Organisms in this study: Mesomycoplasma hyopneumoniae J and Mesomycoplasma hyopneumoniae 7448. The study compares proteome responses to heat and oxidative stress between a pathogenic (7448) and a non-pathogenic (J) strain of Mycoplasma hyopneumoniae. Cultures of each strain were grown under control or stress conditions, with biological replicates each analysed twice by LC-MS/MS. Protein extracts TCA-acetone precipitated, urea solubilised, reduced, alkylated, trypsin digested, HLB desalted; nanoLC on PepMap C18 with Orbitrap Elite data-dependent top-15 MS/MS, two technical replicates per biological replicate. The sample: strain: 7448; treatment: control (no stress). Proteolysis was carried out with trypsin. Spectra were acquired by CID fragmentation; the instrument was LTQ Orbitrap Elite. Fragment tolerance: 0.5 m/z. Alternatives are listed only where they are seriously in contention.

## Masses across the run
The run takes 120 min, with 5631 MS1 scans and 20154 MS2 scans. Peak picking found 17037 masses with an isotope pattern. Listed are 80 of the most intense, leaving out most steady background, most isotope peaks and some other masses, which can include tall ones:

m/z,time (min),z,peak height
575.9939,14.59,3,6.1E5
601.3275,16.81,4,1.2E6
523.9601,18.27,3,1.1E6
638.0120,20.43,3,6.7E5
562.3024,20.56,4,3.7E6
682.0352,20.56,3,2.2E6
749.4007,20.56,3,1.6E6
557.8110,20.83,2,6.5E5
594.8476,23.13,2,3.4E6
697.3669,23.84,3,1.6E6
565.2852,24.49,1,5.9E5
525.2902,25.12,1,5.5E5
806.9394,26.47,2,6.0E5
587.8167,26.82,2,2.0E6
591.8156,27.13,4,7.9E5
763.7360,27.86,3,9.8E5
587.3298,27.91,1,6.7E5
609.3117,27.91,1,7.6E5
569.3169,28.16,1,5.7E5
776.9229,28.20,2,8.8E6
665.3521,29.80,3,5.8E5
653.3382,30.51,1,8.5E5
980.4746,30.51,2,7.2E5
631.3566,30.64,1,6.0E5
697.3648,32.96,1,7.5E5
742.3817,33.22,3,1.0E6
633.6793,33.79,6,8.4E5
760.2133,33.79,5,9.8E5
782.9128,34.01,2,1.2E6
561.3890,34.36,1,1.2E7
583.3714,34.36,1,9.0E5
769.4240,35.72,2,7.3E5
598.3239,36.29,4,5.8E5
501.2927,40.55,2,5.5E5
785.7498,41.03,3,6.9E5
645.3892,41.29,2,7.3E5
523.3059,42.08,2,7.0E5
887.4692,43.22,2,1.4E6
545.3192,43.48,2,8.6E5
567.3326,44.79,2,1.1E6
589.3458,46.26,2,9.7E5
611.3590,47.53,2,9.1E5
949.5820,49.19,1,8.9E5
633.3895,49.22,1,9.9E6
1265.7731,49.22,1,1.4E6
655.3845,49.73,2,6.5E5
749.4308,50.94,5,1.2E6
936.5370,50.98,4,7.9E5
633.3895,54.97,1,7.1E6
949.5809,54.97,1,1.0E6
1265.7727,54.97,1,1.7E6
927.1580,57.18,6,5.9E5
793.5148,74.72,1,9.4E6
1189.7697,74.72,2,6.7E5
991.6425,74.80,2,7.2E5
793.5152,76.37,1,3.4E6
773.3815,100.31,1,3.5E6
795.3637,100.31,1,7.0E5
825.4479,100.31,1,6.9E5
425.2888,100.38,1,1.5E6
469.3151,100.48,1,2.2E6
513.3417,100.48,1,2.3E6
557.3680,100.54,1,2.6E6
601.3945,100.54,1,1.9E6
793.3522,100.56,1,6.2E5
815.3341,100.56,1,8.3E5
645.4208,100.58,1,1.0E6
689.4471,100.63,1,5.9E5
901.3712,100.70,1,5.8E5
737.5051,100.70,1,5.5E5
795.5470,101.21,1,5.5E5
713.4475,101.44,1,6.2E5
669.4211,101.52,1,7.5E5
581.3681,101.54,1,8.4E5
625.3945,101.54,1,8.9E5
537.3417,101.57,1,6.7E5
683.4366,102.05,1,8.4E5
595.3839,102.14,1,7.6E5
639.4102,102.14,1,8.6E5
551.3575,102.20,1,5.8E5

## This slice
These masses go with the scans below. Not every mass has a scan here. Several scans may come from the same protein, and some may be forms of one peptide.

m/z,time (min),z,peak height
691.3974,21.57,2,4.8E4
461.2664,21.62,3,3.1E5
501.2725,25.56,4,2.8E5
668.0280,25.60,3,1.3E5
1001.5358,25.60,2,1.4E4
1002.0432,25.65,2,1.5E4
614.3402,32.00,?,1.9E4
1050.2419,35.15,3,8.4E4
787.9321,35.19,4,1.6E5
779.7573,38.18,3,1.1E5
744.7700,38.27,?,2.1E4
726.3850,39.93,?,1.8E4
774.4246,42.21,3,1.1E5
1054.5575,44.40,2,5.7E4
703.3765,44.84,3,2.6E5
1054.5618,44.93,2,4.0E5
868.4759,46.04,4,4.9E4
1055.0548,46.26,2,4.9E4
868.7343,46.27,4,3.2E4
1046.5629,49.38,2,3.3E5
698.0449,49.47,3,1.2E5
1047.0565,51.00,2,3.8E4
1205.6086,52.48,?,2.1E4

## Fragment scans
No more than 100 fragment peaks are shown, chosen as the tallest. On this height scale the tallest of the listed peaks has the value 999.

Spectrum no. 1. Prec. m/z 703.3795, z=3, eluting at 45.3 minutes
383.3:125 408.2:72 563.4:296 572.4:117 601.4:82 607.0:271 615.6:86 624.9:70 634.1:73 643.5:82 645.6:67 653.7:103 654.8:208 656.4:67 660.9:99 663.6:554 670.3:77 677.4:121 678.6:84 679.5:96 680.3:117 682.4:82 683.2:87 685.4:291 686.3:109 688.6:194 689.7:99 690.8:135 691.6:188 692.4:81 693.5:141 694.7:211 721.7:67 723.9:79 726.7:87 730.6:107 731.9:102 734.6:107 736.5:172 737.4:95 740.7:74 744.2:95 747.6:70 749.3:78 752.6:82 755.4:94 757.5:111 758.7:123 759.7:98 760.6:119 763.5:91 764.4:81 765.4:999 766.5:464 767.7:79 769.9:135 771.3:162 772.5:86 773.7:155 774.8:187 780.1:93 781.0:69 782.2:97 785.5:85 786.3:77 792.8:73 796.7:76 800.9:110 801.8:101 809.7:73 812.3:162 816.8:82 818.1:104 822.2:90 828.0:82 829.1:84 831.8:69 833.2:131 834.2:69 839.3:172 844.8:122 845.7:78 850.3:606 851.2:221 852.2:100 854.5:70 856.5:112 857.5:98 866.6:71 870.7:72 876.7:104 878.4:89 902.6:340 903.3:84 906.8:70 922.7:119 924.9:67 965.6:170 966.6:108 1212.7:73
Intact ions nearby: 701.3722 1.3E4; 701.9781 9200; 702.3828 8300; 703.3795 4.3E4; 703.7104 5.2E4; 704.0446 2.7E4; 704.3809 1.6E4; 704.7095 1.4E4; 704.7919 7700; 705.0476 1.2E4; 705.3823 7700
Candidate: INLSNQSVSTVSLPFLGM(ox)GK - probable
From: Chaperone protein DnaK (dnaK, Q4A8U5)
Marked peaks: 765.4 = y7, 663.6 = b13-18^2, 766.5 = y7+i, 965.6 = y9, 572.4 = b11^2, 856.5 = b8, 757.5 = b7, 966.6 = y9+i, 878.4 = y8, 670.3 = b6, 1212.7 = b12-18, 408.2 = y4

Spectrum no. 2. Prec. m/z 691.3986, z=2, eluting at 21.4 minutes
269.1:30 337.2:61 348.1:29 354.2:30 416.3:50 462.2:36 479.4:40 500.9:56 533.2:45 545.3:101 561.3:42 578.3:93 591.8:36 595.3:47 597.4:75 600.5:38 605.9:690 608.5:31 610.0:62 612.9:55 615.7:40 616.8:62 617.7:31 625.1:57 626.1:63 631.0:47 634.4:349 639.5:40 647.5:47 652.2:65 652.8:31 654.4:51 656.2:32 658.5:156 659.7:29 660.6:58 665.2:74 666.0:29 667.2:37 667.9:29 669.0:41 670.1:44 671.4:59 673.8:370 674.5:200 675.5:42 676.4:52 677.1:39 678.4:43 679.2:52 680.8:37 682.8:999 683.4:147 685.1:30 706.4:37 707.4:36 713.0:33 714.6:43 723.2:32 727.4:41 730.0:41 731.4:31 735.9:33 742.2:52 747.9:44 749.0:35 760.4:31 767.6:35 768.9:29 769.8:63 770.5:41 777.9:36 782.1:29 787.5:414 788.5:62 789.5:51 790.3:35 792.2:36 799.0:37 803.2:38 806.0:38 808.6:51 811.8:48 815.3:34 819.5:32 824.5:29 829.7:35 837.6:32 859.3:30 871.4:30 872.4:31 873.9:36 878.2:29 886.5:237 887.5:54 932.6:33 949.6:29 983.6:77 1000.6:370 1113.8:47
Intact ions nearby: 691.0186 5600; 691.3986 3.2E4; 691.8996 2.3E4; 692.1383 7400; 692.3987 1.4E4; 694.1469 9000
Candidate: NGPINVELELKR - secure
From: Chaperone protein DnaK (dnaK, Q4A8U5)
Marked peaks: 682.8 = precursor-18^2, 605.9 = y10^2, 787.5 = y6, 1000.6 = y8, 634.4 = y11^2, 886.5 = y7, 658.5 = y5, 545.3 = y4, 578.3 = b6-17, 788.5 = y6+i, 887.5 = y7+i, 416.3 = y3, 595.3 = b6, 706.4 = b7-18, 819.5 = b8-18, 354.2 = a4, 269.1 = b3, 659.7 = y5+i

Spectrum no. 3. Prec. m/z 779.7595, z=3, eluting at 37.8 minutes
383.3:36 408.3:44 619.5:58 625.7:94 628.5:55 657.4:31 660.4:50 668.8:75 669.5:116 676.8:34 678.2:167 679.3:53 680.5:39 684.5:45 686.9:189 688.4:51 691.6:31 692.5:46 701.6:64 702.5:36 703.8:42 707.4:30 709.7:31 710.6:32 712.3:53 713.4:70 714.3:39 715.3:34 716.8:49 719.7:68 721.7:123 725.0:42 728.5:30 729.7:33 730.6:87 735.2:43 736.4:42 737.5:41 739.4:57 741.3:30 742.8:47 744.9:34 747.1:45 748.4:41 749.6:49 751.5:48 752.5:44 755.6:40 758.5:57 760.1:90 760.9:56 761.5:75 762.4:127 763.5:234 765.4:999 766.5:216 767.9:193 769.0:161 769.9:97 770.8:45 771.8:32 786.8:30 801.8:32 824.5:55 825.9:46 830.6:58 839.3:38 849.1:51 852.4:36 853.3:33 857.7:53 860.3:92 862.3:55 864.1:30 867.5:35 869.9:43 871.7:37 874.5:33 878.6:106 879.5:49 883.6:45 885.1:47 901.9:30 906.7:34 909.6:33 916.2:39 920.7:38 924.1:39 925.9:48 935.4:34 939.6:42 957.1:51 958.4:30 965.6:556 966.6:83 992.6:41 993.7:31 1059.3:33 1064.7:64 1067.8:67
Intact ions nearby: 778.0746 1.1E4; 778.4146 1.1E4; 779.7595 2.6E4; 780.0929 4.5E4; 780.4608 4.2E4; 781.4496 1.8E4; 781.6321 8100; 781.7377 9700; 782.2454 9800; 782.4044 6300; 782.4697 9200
Against scan 1, this peptide measures about 229.14 Da heavier. Shared peaks include scan 1's y4, y7, y8 and y9. Shifted by that mass, divided by the ion's charge: that scan's b11^2 to 686.9 (b13^2 here).
Candidate: TKINLSNQSVSTVSLPFLGM(ox)GK - secure
From: Chaperone protein DnaK (dnaK, Q4A8U5)
Marked peaks: 765.4 = y7, 965.6 = y9, 766.5 = y7+i, 686.9 = b13^2, 678.2 = b13-18^2, 721.7 = b14-18^2, 878.6 = y8, 730.6 = b14^2, 966.6 = y9+i, 1064.7 = y10, 879.5 = y8+i, 408.3 = y4, 657.4 = b6

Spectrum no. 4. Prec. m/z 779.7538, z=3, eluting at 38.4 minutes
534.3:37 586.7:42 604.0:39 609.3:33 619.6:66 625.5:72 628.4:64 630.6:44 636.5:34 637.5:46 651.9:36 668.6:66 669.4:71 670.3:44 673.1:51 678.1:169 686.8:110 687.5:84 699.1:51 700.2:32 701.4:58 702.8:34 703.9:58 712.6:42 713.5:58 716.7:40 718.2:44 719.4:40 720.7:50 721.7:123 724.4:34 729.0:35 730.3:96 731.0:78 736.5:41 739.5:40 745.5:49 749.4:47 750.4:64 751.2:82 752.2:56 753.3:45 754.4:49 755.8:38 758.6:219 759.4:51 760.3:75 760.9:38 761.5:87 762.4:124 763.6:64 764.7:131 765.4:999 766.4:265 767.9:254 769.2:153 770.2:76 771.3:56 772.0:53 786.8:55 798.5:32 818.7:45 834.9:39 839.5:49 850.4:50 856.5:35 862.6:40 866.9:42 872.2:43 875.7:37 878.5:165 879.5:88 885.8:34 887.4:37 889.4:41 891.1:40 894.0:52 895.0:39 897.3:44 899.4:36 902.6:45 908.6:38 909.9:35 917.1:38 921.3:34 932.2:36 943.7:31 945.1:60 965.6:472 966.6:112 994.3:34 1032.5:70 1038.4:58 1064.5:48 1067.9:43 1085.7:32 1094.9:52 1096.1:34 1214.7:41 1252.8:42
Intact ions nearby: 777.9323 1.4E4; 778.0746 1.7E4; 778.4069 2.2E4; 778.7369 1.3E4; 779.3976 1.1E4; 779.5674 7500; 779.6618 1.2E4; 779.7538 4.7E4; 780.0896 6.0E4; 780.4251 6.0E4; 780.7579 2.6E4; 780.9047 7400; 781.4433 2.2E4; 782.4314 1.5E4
The same precursor as scan 3. The peaks in common include scan 3's b13^2, b14^2, y7, y8, y9 and y10.
Candidate: TKINLSNQSVSTVSLPFLGM(ox)GK - secure
From: Chaperone protein DnaK (dnaK, Q4A8U5)
Marked peaks: 765.4 = y7, 965.6 = y9, 766.4 = y7+i, 678.1 = b13-18^2, 878.5 = y8, 721.7 = b14-18^2, 966.6 = y9+i, 686.8 = b13^2, 730.3 = b14^2, 879.5 = y8+i, 1064.5 = y10, 1252.8 = y12, 1085.7 = b10

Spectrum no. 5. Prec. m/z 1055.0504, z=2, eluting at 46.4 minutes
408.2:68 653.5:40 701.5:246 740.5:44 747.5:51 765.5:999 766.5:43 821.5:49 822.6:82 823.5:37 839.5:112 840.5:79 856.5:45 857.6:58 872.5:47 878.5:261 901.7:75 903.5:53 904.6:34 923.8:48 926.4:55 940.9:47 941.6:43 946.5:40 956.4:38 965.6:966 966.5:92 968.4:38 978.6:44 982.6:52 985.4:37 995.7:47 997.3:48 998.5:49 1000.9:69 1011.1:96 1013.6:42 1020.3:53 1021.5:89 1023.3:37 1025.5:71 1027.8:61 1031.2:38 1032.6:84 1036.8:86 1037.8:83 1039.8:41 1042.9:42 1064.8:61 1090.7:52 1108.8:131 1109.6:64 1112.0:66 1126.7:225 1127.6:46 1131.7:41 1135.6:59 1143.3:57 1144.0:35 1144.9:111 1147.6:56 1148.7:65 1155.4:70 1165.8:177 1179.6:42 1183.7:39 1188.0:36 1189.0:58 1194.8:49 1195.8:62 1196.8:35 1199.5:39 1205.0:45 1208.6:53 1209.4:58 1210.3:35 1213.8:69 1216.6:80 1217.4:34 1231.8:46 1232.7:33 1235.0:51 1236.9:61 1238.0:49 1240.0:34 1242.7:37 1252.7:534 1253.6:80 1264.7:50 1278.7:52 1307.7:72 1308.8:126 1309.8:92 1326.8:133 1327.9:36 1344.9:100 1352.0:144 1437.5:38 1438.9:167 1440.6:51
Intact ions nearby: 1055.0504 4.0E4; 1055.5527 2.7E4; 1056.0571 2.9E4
Against scan 1, this peptide measures about 0.97 Da heavier. Shared peaks include scan 1's y4, y7, y8 and y9.
Candidate: INLSN(deam)QSVSTVSLPFLGM(ox)GK - uncertain; alternatively INLSNQ(deam)SVSTVSLPFLGM(ox)GK - outside chance; alternatively IN(deam)LSNQSVSTVSLPFLGM(ox)GK - outside chance
Same sequence; the site is what is uncertain.
From: Chaperone protein DnaK (dnaK, Q4A8U5)
Marked peaks (best match): 765.5 = y7, 965.6 = y9, 1252.7 = y12, 878.5 = y8, 1126.7 = b11-18, 1165.8 = y11, 1438.9 = y14, 1352.0 = y13, 1326.8 = b13-18, 839.5 = b8-18, 1144.9 = b11, 1344.9 = b13, 966.5 = y9+i, 1253.6 = y12+i, 1213.8 = b12-18, 408.2 = y4, 1148.7 = y11-17, 1064.8 = y10, 857.6 = b8, 747.5 = y7-18, 1231.8 = b12, 740.5 = b7-18, 766.5 = y7+i, 653.5 = b6-18, 1232.7 = b12+i

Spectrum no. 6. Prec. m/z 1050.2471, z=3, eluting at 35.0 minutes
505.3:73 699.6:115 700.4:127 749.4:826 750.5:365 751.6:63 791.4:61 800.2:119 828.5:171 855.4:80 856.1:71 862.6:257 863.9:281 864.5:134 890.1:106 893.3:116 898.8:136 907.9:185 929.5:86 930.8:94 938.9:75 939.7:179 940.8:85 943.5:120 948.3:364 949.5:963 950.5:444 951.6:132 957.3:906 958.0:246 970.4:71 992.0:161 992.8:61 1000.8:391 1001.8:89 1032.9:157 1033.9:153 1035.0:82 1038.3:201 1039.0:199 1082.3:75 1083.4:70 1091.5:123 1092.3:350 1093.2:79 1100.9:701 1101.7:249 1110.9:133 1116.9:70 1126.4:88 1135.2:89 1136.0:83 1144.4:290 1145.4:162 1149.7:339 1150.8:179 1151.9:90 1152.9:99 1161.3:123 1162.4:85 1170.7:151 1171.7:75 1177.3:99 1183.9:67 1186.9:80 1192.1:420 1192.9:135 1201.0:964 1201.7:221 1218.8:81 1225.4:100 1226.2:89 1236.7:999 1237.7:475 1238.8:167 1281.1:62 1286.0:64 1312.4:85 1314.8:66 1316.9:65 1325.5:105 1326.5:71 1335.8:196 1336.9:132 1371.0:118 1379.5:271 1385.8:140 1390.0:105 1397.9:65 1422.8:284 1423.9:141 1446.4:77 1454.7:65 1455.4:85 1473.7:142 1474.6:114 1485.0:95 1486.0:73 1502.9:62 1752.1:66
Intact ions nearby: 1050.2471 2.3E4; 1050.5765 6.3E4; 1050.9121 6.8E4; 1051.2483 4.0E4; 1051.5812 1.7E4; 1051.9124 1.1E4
Candidate: LKEEAEKTKINLSNQSVSTVSLPFLGMGK - secure
From: Chaperone protein DnaK (dnaK, Q4A8U5)
Marked peaks: 1236.7 = y12, 1201.0 = b22^2, 949.5 = y9, 957.3 = b17^2, 749.4 = y7, 1100.9 = b20^2, 1237.7 = y12+i, 950.5 = y9+i, 1000.8 = b18^2, 750.5 = y7+i, 948.3 = b17-18^2, 1149.7 = y11, 1144.4 = b21^2, 1422.8 = y14, 1379.5 = b25^2, 862.6 = y8, 1335.8 = y13, 907.9 = b16^2, 1150.8 = y11+i, 828.5 = b7, 1170.7 = b10, 1473.7 = b27^2, 1423.9 = y14+i, 1110.9 = y21^2, 1336.9 = y13+i, 700.4 = b6, 1161.3 = y22^2, 800.2 = b14^2, 699.6 = b12^2, 1325.5 = y25^2, 1390.0 = y26^2, 1225.4 = y23^2, 1485.0 = b13, 1135.2 = b21-18^2, 929.5 = b8, 1171.7 = b10+i, 1486.0 = b13+i, 505.3 = y5, 1752.1 = y17, 1397.9 = b12

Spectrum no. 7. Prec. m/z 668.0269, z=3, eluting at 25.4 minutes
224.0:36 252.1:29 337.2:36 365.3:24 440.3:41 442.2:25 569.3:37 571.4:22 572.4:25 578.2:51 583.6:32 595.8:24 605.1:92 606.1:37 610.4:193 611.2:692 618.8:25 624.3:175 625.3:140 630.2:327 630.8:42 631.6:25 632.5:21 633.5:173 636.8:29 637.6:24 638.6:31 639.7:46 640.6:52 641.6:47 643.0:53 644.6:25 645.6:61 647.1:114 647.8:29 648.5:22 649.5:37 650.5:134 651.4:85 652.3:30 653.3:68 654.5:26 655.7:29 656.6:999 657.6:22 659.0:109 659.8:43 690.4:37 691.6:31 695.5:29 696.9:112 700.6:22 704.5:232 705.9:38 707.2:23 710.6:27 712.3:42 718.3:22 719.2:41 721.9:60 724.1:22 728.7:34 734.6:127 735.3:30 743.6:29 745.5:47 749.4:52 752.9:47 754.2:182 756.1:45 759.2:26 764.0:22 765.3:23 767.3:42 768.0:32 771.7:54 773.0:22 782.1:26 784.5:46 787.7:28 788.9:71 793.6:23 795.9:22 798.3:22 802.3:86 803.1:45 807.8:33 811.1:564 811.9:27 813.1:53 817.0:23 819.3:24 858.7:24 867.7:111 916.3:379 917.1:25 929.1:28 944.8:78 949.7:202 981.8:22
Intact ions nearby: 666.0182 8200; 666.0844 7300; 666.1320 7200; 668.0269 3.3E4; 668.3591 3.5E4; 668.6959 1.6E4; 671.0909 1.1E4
Candidate: NGPINVELELKRSEFEK - probable
From: Chaperone protein DnaK (dnaK, Q4A8U5)
Marked peaks: 611.2 = y15^3, 811.1 = y13^2, 916.3 = y15^2, 630.2 = y16^3, 704.5 = y11^2, 754.2 = y12^2, 867.7 = y14^2, 802.3 = y13-18^2 or y13-17^2

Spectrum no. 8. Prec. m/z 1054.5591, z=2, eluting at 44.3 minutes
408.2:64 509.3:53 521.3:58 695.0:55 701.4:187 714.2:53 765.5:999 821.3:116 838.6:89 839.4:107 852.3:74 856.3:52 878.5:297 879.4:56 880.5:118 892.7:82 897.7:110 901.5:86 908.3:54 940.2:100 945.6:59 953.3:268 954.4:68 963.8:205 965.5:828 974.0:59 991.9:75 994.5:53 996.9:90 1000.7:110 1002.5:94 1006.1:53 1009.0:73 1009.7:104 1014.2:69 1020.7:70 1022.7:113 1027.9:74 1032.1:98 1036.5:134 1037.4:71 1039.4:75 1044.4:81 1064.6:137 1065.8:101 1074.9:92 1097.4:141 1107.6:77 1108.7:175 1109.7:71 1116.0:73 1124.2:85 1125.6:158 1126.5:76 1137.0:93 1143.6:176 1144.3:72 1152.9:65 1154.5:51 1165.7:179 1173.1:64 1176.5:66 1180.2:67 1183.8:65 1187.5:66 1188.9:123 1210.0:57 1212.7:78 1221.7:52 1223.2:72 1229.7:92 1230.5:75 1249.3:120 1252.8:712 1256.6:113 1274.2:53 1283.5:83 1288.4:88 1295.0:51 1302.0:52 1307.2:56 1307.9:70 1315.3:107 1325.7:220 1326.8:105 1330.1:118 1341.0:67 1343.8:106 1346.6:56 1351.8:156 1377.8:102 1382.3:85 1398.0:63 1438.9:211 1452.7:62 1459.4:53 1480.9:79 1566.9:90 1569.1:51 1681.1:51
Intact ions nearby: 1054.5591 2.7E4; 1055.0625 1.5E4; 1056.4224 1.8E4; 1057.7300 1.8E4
The same neutral mass as scan 1, in a different charge state. Shared peaks include that scan's y4, y7, y8 and y9.
Candidate: INLSNQSVSTVSLPFLGM(ox)GK - secure
From: Chaperone protein DnaK (dnaK, Q4A8U5)
Marked peaks: 765.5 = y7, 965.5 = y9, 1252.8 = y12, 878.5 = y8, 1325.7 = b13-18, 1438.9 = y14, 1165.7 = y11, 1143.6 = b11, 1125.6 = b11-18, 1351.8 = y13, 1064.6 = y10, 1343.8 = b13, 1326.8 = b13-18+i, 1065.8 = y10+i, 1566.9 = y15, 838.6 = b8-18, 1212.7 = b12-18, 408.2 = y4, 521.3 = y5, 879.4 = y8+i

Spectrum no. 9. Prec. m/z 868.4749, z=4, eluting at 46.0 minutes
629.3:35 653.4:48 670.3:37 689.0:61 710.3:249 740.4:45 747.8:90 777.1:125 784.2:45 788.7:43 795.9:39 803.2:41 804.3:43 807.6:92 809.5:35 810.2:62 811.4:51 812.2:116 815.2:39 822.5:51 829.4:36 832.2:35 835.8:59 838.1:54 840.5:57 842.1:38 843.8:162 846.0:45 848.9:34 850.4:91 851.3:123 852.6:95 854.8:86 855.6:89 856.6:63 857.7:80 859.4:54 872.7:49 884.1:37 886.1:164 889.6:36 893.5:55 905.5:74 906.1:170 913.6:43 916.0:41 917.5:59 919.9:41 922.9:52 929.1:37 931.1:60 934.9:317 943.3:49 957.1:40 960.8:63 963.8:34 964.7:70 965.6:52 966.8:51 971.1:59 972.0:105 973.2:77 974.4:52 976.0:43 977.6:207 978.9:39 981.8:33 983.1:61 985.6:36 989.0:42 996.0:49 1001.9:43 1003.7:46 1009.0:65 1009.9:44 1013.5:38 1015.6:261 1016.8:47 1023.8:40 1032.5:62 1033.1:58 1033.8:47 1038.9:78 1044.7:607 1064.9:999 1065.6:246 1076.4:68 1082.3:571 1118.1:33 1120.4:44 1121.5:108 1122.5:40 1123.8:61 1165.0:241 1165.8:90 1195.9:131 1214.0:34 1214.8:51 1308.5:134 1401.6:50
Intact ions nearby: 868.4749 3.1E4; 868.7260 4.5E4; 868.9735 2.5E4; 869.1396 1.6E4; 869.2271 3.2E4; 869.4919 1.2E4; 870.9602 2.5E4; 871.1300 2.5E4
Candidate: INLSNQSVSTVSLPFLGM(ox)GKNGPINVELELKR - probable
From: Chaperone protein DnaK (dnaK, Q4A8U5)
Marked peaks: 1064.9 = y19^2, 1044.7 = b10, 1082.3 = y30^3, 934.9 = y26^3, 1015.6 = y28^3, 710.3 = y19^3, 1165.0 = y21^2, 977.6 = y27^3, 886.1 = y16^2, 843.8 = y23^3, 1308.5 = y24^2, 777.1 = y21^3, 851.3 = b16^2, 1121.5 = y20^2, 747.8 = y20^3, 857.7 = y15^2, 670.3 = b6

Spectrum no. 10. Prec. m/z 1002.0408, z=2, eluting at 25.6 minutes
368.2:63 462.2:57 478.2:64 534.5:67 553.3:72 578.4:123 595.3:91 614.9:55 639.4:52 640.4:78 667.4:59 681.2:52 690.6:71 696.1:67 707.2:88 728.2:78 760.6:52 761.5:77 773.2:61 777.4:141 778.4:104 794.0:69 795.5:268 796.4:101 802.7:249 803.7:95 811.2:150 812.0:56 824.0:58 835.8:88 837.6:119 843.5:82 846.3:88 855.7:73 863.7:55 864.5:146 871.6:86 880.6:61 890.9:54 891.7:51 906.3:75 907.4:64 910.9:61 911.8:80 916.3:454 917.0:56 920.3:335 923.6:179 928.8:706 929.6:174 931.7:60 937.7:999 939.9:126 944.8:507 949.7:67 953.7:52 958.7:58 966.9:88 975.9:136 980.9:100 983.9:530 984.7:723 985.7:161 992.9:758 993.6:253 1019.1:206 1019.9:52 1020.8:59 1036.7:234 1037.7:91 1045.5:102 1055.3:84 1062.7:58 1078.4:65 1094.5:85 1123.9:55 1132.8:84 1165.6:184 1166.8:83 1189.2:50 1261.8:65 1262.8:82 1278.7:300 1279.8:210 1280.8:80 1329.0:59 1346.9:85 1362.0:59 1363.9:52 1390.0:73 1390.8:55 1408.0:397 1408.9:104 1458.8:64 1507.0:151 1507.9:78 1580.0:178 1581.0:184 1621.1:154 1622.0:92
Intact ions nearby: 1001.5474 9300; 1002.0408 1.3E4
Candidate: NGPINVELELKRSEFEK isolated at M+1 - secure
From: Chaperone protein DnaK (dnaK, Q4A8U5)
Marked peaks: 992.9 = precursor-18^2, 928.8 = b16^2, 944.8 = y16^2, 916.3 = y15^2, 1408.0 = y11, 1278.7 = y10, 795.5 = y6, 1036.7 = y8, 1279.8 = y10+i, 1165.6 = y9, 1581.0 = b14+i, 923.6 = y7, 1580.0 = b14, 1621.1 = y13, 1507.0 = y12, 811.2 = y13^2, 777.4 = y6-18, 578.4 = b6-17, 837.6 = b8, 1408.9 = y11+i, 796.4 = y6+i, 1622.0 = y13+i, 1037.7 = y8+i, 595.3 = b6, 1346.9 = b12-17, 1166.8 = y9+i, 1507.9 = y12+i, 949.7 = b9-17, 534.5 = y4-18, 1261.8 = y10-17, 478.2 = b5-18, 1062.7 = b10-17, 1363.9 = b12, 639.4 = y5

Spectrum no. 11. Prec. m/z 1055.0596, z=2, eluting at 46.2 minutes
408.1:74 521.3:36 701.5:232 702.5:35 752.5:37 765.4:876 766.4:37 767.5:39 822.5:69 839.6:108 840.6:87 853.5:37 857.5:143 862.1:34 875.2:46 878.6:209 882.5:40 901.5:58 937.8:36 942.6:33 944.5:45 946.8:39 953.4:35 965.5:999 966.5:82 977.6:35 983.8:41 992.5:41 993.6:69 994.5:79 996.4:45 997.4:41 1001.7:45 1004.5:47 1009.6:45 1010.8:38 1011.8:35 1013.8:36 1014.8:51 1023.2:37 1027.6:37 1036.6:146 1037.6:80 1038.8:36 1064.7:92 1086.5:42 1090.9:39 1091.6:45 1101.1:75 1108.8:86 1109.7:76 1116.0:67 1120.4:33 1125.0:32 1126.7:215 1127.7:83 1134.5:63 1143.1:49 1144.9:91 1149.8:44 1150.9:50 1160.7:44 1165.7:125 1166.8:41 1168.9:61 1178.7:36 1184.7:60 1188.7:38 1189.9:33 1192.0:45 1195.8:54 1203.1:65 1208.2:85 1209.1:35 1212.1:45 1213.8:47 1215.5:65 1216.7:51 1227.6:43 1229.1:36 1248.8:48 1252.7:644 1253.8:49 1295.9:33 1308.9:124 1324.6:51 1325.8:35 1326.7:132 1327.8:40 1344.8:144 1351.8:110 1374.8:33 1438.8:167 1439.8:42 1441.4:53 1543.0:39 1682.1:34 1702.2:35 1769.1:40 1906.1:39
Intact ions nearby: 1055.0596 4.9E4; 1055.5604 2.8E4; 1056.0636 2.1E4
Candidate: INLSN(deam)QSVSTVSLPFLGM(ox)GK - uncertain; alternatively INLSNQ(deam)SVSTVSLPFLGM(ox)GK - uncertain; alternatively IN(deam)LSNQSVSTVSLPFLGM(ox)GK - outside chance
Same sequence; the site is what is uncertain.
From: Chaperone protein DnaK (dnaK, Q4A8U5)
Marked peaks (best match): 965.5 = y9, 765.4 = y7, 1252.7 = y12, 1126.7 = b11-18, 878.6 = y8, 1438.8 = y14, 1344.8 = b13, 857.5 = b8, 1326.7 = b13-18, 1165.7 = y11, 1351.8 = y13, 839.6 = b8-18, 1064.7 = y10, 1127.7 = b11-18+i, 966.5 = y9+i, 408.1 = y4, 1253.8 = y12+i, 944.5 = b9, 1439.8 = y14+i, 1166.8 = y11+i, 1906.1 = b18, 1027.6 = b10-18, 766.4 = y7+i, 521.3 = y5

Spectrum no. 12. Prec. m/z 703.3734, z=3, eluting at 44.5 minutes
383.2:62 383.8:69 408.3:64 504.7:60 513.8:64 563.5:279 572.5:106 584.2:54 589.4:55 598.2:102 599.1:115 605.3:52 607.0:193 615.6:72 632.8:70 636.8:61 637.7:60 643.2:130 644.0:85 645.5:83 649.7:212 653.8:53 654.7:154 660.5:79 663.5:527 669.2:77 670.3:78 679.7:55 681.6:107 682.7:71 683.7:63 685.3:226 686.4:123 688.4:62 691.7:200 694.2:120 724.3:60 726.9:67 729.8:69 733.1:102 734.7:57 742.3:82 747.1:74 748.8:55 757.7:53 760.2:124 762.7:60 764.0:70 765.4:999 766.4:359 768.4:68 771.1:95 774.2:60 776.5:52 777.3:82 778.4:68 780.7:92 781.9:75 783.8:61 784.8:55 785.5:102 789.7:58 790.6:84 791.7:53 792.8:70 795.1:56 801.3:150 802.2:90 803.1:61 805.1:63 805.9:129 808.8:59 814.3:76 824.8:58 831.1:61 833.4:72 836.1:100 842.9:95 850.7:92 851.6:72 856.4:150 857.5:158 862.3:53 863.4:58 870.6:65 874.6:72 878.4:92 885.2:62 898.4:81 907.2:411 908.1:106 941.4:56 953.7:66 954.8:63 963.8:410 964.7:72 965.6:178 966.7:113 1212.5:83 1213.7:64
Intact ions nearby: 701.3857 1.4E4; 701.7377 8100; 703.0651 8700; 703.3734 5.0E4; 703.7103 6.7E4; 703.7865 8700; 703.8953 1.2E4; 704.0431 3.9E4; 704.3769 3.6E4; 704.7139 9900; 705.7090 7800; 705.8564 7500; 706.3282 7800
The same neutral mass as scan 8, in a different charge state and at about the same time. Recurring here: that scan's y4, y7, y8 and y9.
Candidate: INLSNQSVSTVSLPFLGM(ox)GK - probable
From: Chaperone protein DnaK (dnaK, Q4A8U5)
Marked peaks: 765.4 = y7, 663.5 = b13-18^2, 766.4 = y7+i, 563.5 = b11-18^2, 607.0 = b12-18^2, 965.6 = y9, 856.4 = b8, 966.7 = y9+i, 572.5 = b11^2, 785.5 = b15-18^2, 878.4 = y8, 670.3 = b6, 408.3 = y4

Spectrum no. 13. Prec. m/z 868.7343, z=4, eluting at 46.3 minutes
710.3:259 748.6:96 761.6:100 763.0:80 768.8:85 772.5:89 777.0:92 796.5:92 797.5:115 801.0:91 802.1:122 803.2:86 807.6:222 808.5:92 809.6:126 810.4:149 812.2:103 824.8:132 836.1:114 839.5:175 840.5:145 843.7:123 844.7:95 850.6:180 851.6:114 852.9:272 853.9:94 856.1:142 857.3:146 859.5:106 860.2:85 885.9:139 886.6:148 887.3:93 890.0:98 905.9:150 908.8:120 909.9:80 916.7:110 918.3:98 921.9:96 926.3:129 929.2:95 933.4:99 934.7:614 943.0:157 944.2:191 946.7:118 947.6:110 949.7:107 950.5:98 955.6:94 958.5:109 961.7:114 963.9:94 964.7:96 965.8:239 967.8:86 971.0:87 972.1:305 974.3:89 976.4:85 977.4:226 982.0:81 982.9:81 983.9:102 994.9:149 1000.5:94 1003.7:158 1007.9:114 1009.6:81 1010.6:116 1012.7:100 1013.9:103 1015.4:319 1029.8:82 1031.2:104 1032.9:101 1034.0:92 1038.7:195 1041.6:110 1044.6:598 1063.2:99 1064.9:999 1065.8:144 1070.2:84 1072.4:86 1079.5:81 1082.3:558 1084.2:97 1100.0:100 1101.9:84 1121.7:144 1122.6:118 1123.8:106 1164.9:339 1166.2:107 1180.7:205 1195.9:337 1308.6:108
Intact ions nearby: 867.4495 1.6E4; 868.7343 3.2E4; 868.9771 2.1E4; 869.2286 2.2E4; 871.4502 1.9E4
Candidate: INLSNQSVSTVSLPFLGM(ox)GKNGPINVELELKR isolated at M+1 - outside chance; alternatively IN(deam)LSNQSVSTVSLPFLGM(ox)GKNGPINVELELKR - outside chance; alternatively INLSN(deam)QSVSTVSLPFLGM(ox)GKNGPINVELELKR - outside chance
The 1 Da shift has two readings: isotope or deamidation.
From: Chaperone protein DnaK (dnaK, Q4A8U5), if the peptide is right
Marked peaks (best match): 1064.9 = y19^2, 934.7 = y26^3, 1044.6 = b10, 1082.3 = y30^3, 1164.9 = y21^2, 1015.4 = y28^3, 886.6 = y7, 1000.5 = y8

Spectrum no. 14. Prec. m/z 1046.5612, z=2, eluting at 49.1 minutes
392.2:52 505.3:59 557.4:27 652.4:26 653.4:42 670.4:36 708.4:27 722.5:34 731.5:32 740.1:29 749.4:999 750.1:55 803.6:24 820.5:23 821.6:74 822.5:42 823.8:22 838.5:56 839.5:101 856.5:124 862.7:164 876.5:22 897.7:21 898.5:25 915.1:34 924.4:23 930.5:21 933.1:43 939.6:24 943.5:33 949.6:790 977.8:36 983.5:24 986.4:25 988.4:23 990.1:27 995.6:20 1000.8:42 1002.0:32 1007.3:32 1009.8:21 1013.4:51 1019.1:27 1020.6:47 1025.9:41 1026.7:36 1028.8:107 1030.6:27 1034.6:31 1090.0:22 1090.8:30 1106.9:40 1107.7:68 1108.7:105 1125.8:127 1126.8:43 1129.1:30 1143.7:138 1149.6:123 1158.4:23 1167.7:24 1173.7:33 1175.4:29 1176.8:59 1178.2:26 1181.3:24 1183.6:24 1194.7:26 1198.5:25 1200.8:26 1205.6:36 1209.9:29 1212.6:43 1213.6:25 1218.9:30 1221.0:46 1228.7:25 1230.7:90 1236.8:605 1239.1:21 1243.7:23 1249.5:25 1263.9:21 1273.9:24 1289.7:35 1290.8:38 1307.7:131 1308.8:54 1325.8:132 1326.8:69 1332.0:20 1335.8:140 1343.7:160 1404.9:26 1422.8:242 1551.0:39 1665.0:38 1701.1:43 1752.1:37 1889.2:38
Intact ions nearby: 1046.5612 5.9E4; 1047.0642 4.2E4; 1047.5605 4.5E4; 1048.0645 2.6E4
Compared with scan 12, this peptide measures about 15.99 Da lighter. Recurring here: scan 12's b6 and b8. Moved by the same mass: scan 12's y4 to 392.2, y7 to 749.4, y8 to 862.7, y9 to 949.6.
Candidate: INLSNQSVSTVSLPFLGMGK - secure
From: Chaperone protein DnaK (dnaK, Q4A8U5)
Marked peaks: 749.4 = y7, 949.6 = y9, 1236.8 = y12, 1422.8 = y14, 862.7 = y8, 1343.7 = b13, 1335.8 = y13, 1143.7 = b11, 1325.8 = b13-18, 856.5 = b8, 1149.6 = y11, 839.5 = b8-17, 1230.7 = b12, 505.3 = y5, 838.5 = b8-18, 392.2 = y4, 1212.6 = b12-18, 933.1 = y18^2, 653.4 = b6-17, 1551.0 = y15, 1665.0 = y16, 670.4 = b6, 943.5 = b9, 731.5 = y7-18, 990.1 = y19^2, 1030.6 = y10-18, 876.5 = y17^2

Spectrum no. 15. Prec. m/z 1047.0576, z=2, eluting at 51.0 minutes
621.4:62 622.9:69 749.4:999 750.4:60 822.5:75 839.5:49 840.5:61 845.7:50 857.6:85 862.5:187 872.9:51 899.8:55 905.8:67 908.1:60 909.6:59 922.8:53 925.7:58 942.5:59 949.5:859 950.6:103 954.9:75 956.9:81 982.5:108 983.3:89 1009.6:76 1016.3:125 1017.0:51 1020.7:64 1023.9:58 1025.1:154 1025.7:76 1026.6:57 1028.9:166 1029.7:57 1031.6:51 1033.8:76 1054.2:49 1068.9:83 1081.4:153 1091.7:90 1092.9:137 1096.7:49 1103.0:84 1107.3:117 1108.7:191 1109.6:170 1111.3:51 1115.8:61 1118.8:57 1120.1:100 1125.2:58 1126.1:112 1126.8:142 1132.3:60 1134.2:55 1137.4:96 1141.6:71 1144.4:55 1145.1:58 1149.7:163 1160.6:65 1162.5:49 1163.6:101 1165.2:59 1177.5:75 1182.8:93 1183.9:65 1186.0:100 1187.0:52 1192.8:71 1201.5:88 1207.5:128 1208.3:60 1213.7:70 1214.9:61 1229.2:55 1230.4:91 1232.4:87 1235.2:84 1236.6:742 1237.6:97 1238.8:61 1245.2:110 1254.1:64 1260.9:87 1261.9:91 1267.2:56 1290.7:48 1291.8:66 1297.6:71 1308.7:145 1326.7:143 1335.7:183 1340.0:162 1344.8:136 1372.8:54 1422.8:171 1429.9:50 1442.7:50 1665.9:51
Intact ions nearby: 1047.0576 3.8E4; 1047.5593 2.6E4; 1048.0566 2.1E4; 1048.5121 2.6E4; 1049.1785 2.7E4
Candidate: INLSN(deam)QSVSTVSLPFLGMGK - uncertain; alternatively INLSNQ(deam)SVSTVSLPFLGMGK - outside chance; alternatively IN(deam)LSNQSVSTVSLPFLGMGK - outside chance
Same sequence; the site is what is uncertain.
From: Chaperone protein DnaK (dnaK, Q4A8U5)
Marked peaks (best match): 749.4 = y7, 949.5 = y9, 1236.6 = y12, 862.5 = y8, 1335.7 = y13, 1422.8 = y14, 1149.7 = y11, 1326.7 = b13-18, 1344.8 = b13, 950.6 = y9+i, 1237.6 = y12+i, 857.6 = b8, 1213.7 = b12-18, 840.5 = b8-17, 750.4 = y7+i, 1665.9 = y16, 1031.6 = y10-17, 839.5 = b8-18

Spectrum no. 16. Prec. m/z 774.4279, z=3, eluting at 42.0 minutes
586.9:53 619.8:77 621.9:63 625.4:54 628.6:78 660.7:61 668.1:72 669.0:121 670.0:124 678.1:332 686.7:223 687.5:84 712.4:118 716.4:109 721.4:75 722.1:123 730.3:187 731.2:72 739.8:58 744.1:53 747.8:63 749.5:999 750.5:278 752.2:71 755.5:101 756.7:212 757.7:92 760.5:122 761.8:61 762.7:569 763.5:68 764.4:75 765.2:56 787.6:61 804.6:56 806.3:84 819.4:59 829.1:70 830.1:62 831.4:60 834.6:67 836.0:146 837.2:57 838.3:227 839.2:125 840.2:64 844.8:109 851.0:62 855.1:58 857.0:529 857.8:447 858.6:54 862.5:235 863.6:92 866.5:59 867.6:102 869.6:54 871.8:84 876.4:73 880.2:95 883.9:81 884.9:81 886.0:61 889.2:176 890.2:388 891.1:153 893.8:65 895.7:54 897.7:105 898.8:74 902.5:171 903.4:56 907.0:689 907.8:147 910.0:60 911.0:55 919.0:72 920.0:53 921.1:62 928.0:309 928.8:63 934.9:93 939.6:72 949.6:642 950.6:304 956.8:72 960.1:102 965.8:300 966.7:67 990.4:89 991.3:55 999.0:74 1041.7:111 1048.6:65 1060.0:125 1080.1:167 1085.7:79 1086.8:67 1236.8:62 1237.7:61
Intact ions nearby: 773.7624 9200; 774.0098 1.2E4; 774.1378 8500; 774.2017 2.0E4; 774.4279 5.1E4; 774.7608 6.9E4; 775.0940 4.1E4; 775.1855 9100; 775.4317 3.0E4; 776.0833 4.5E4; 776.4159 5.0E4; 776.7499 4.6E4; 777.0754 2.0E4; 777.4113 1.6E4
Compared with scan 4, this peptide measures about 15.98 Da lighter. Recurring here: that scan's b10 and b14^2. Shifted by that mass: scan 4's y7 to 749.5, y8 to 862.5, y9 to 949.6, y10 to 1048.6, y12 to 1236.8.
Candidate: TKINLSNQSVSTVSLPFLGMGK - secure
From: Chaperone protein DnaK (dnaK, Q4A8U5)
Marked peaks: 749.5 = y7, 949.6 = y9, 678.1 = b13-18^2, 950.6 = y9+i, 965.8 = b18^2, 750.5 = y7+i, 862.5 = y8, 730.3 = b14^2, 1060.0 = b20^2, 863.6 = y8+i, 990.4 = y19^2, 1085.7 = b10, 1086.8 = b10+i, 1048.6 = y10, 1236.8 = y12, 1237.7 = y12+i

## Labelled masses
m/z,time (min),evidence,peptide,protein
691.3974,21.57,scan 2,NGPINVELELKR,dnaK
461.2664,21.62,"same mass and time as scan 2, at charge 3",NGPINVELELKR,dnaK
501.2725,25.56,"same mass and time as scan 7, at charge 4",NGPINVELELKRSEFEK,dnaK
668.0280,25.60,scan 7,NGPINVELELKRSEFEK,dnaK
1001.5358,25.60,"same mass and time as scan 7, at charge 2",NGPINVELELKRSEFEK,dnaK
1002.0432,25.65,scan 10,NGPINVELELKRSEFEK isolated at M+1,dnaK
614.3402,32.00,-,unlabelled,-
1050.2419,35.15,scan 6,LKEEAEKTKINLSNQSVSTVSLPFLGMGK,dnaK
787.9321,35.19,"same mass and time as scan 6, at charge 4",LKEEAEKTKINLSNQSVSTVSLPFLGMGK,dnaK
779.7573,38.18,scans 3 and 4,TKINLSNQSVSTVSLPFLGM(ox)GK,dnaK
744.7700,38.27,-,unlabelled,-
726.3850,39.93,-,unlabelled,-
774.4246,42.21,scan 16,TKINLSNQSVSTVSLPFLGMGK,dnaK
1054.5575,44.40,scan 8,INLSNQSVSTVSLPFLGM(ox)GK,dnaK
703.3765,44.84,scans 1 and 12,INLSNQSVSTVSLPFLGM(ox)GK,dnaK
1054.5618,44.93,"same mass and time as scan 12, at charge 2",INLSNQSVSTVSLPFLGM(ox)GK,dnaK
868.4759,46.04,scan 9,INLSNQSVSTVSLPFLGM(ox)GKNGPINVELELKR,dnaK
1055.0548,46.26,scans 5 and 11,INLSN(deam)QSVSTVSLPFLGM(ox)GK (site uncertain),dnaK
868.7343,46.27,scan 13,INLSNQSVSTVSLPFLGM(ox)GKNGPINVELELKR isolated at M+1 (only a guess),"dnaK, if the peptide is right"
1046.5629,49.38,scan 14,INLSNQSVSTVSLPFLGMGK,dnaK
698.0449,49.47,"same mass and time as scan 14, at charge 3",INLSNQSVSTVSLPFLGMGK,dnaK
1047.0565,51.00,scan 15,INLSN(deam)QSVSTVSLPFLGMGK (site uncertain),dnaK
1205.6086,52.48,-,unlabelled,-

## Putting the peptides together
- Scans 1, 2, 3, 4, 5, 6, 7, 8, 9, 10, 11, 12, 14, 15 and 16: 6 peptides of Chaperone protein DnaK (dnaK, Q4A8U5). These scans cover residues 234-279 of its 600 residues. Scan 13 may belong here too.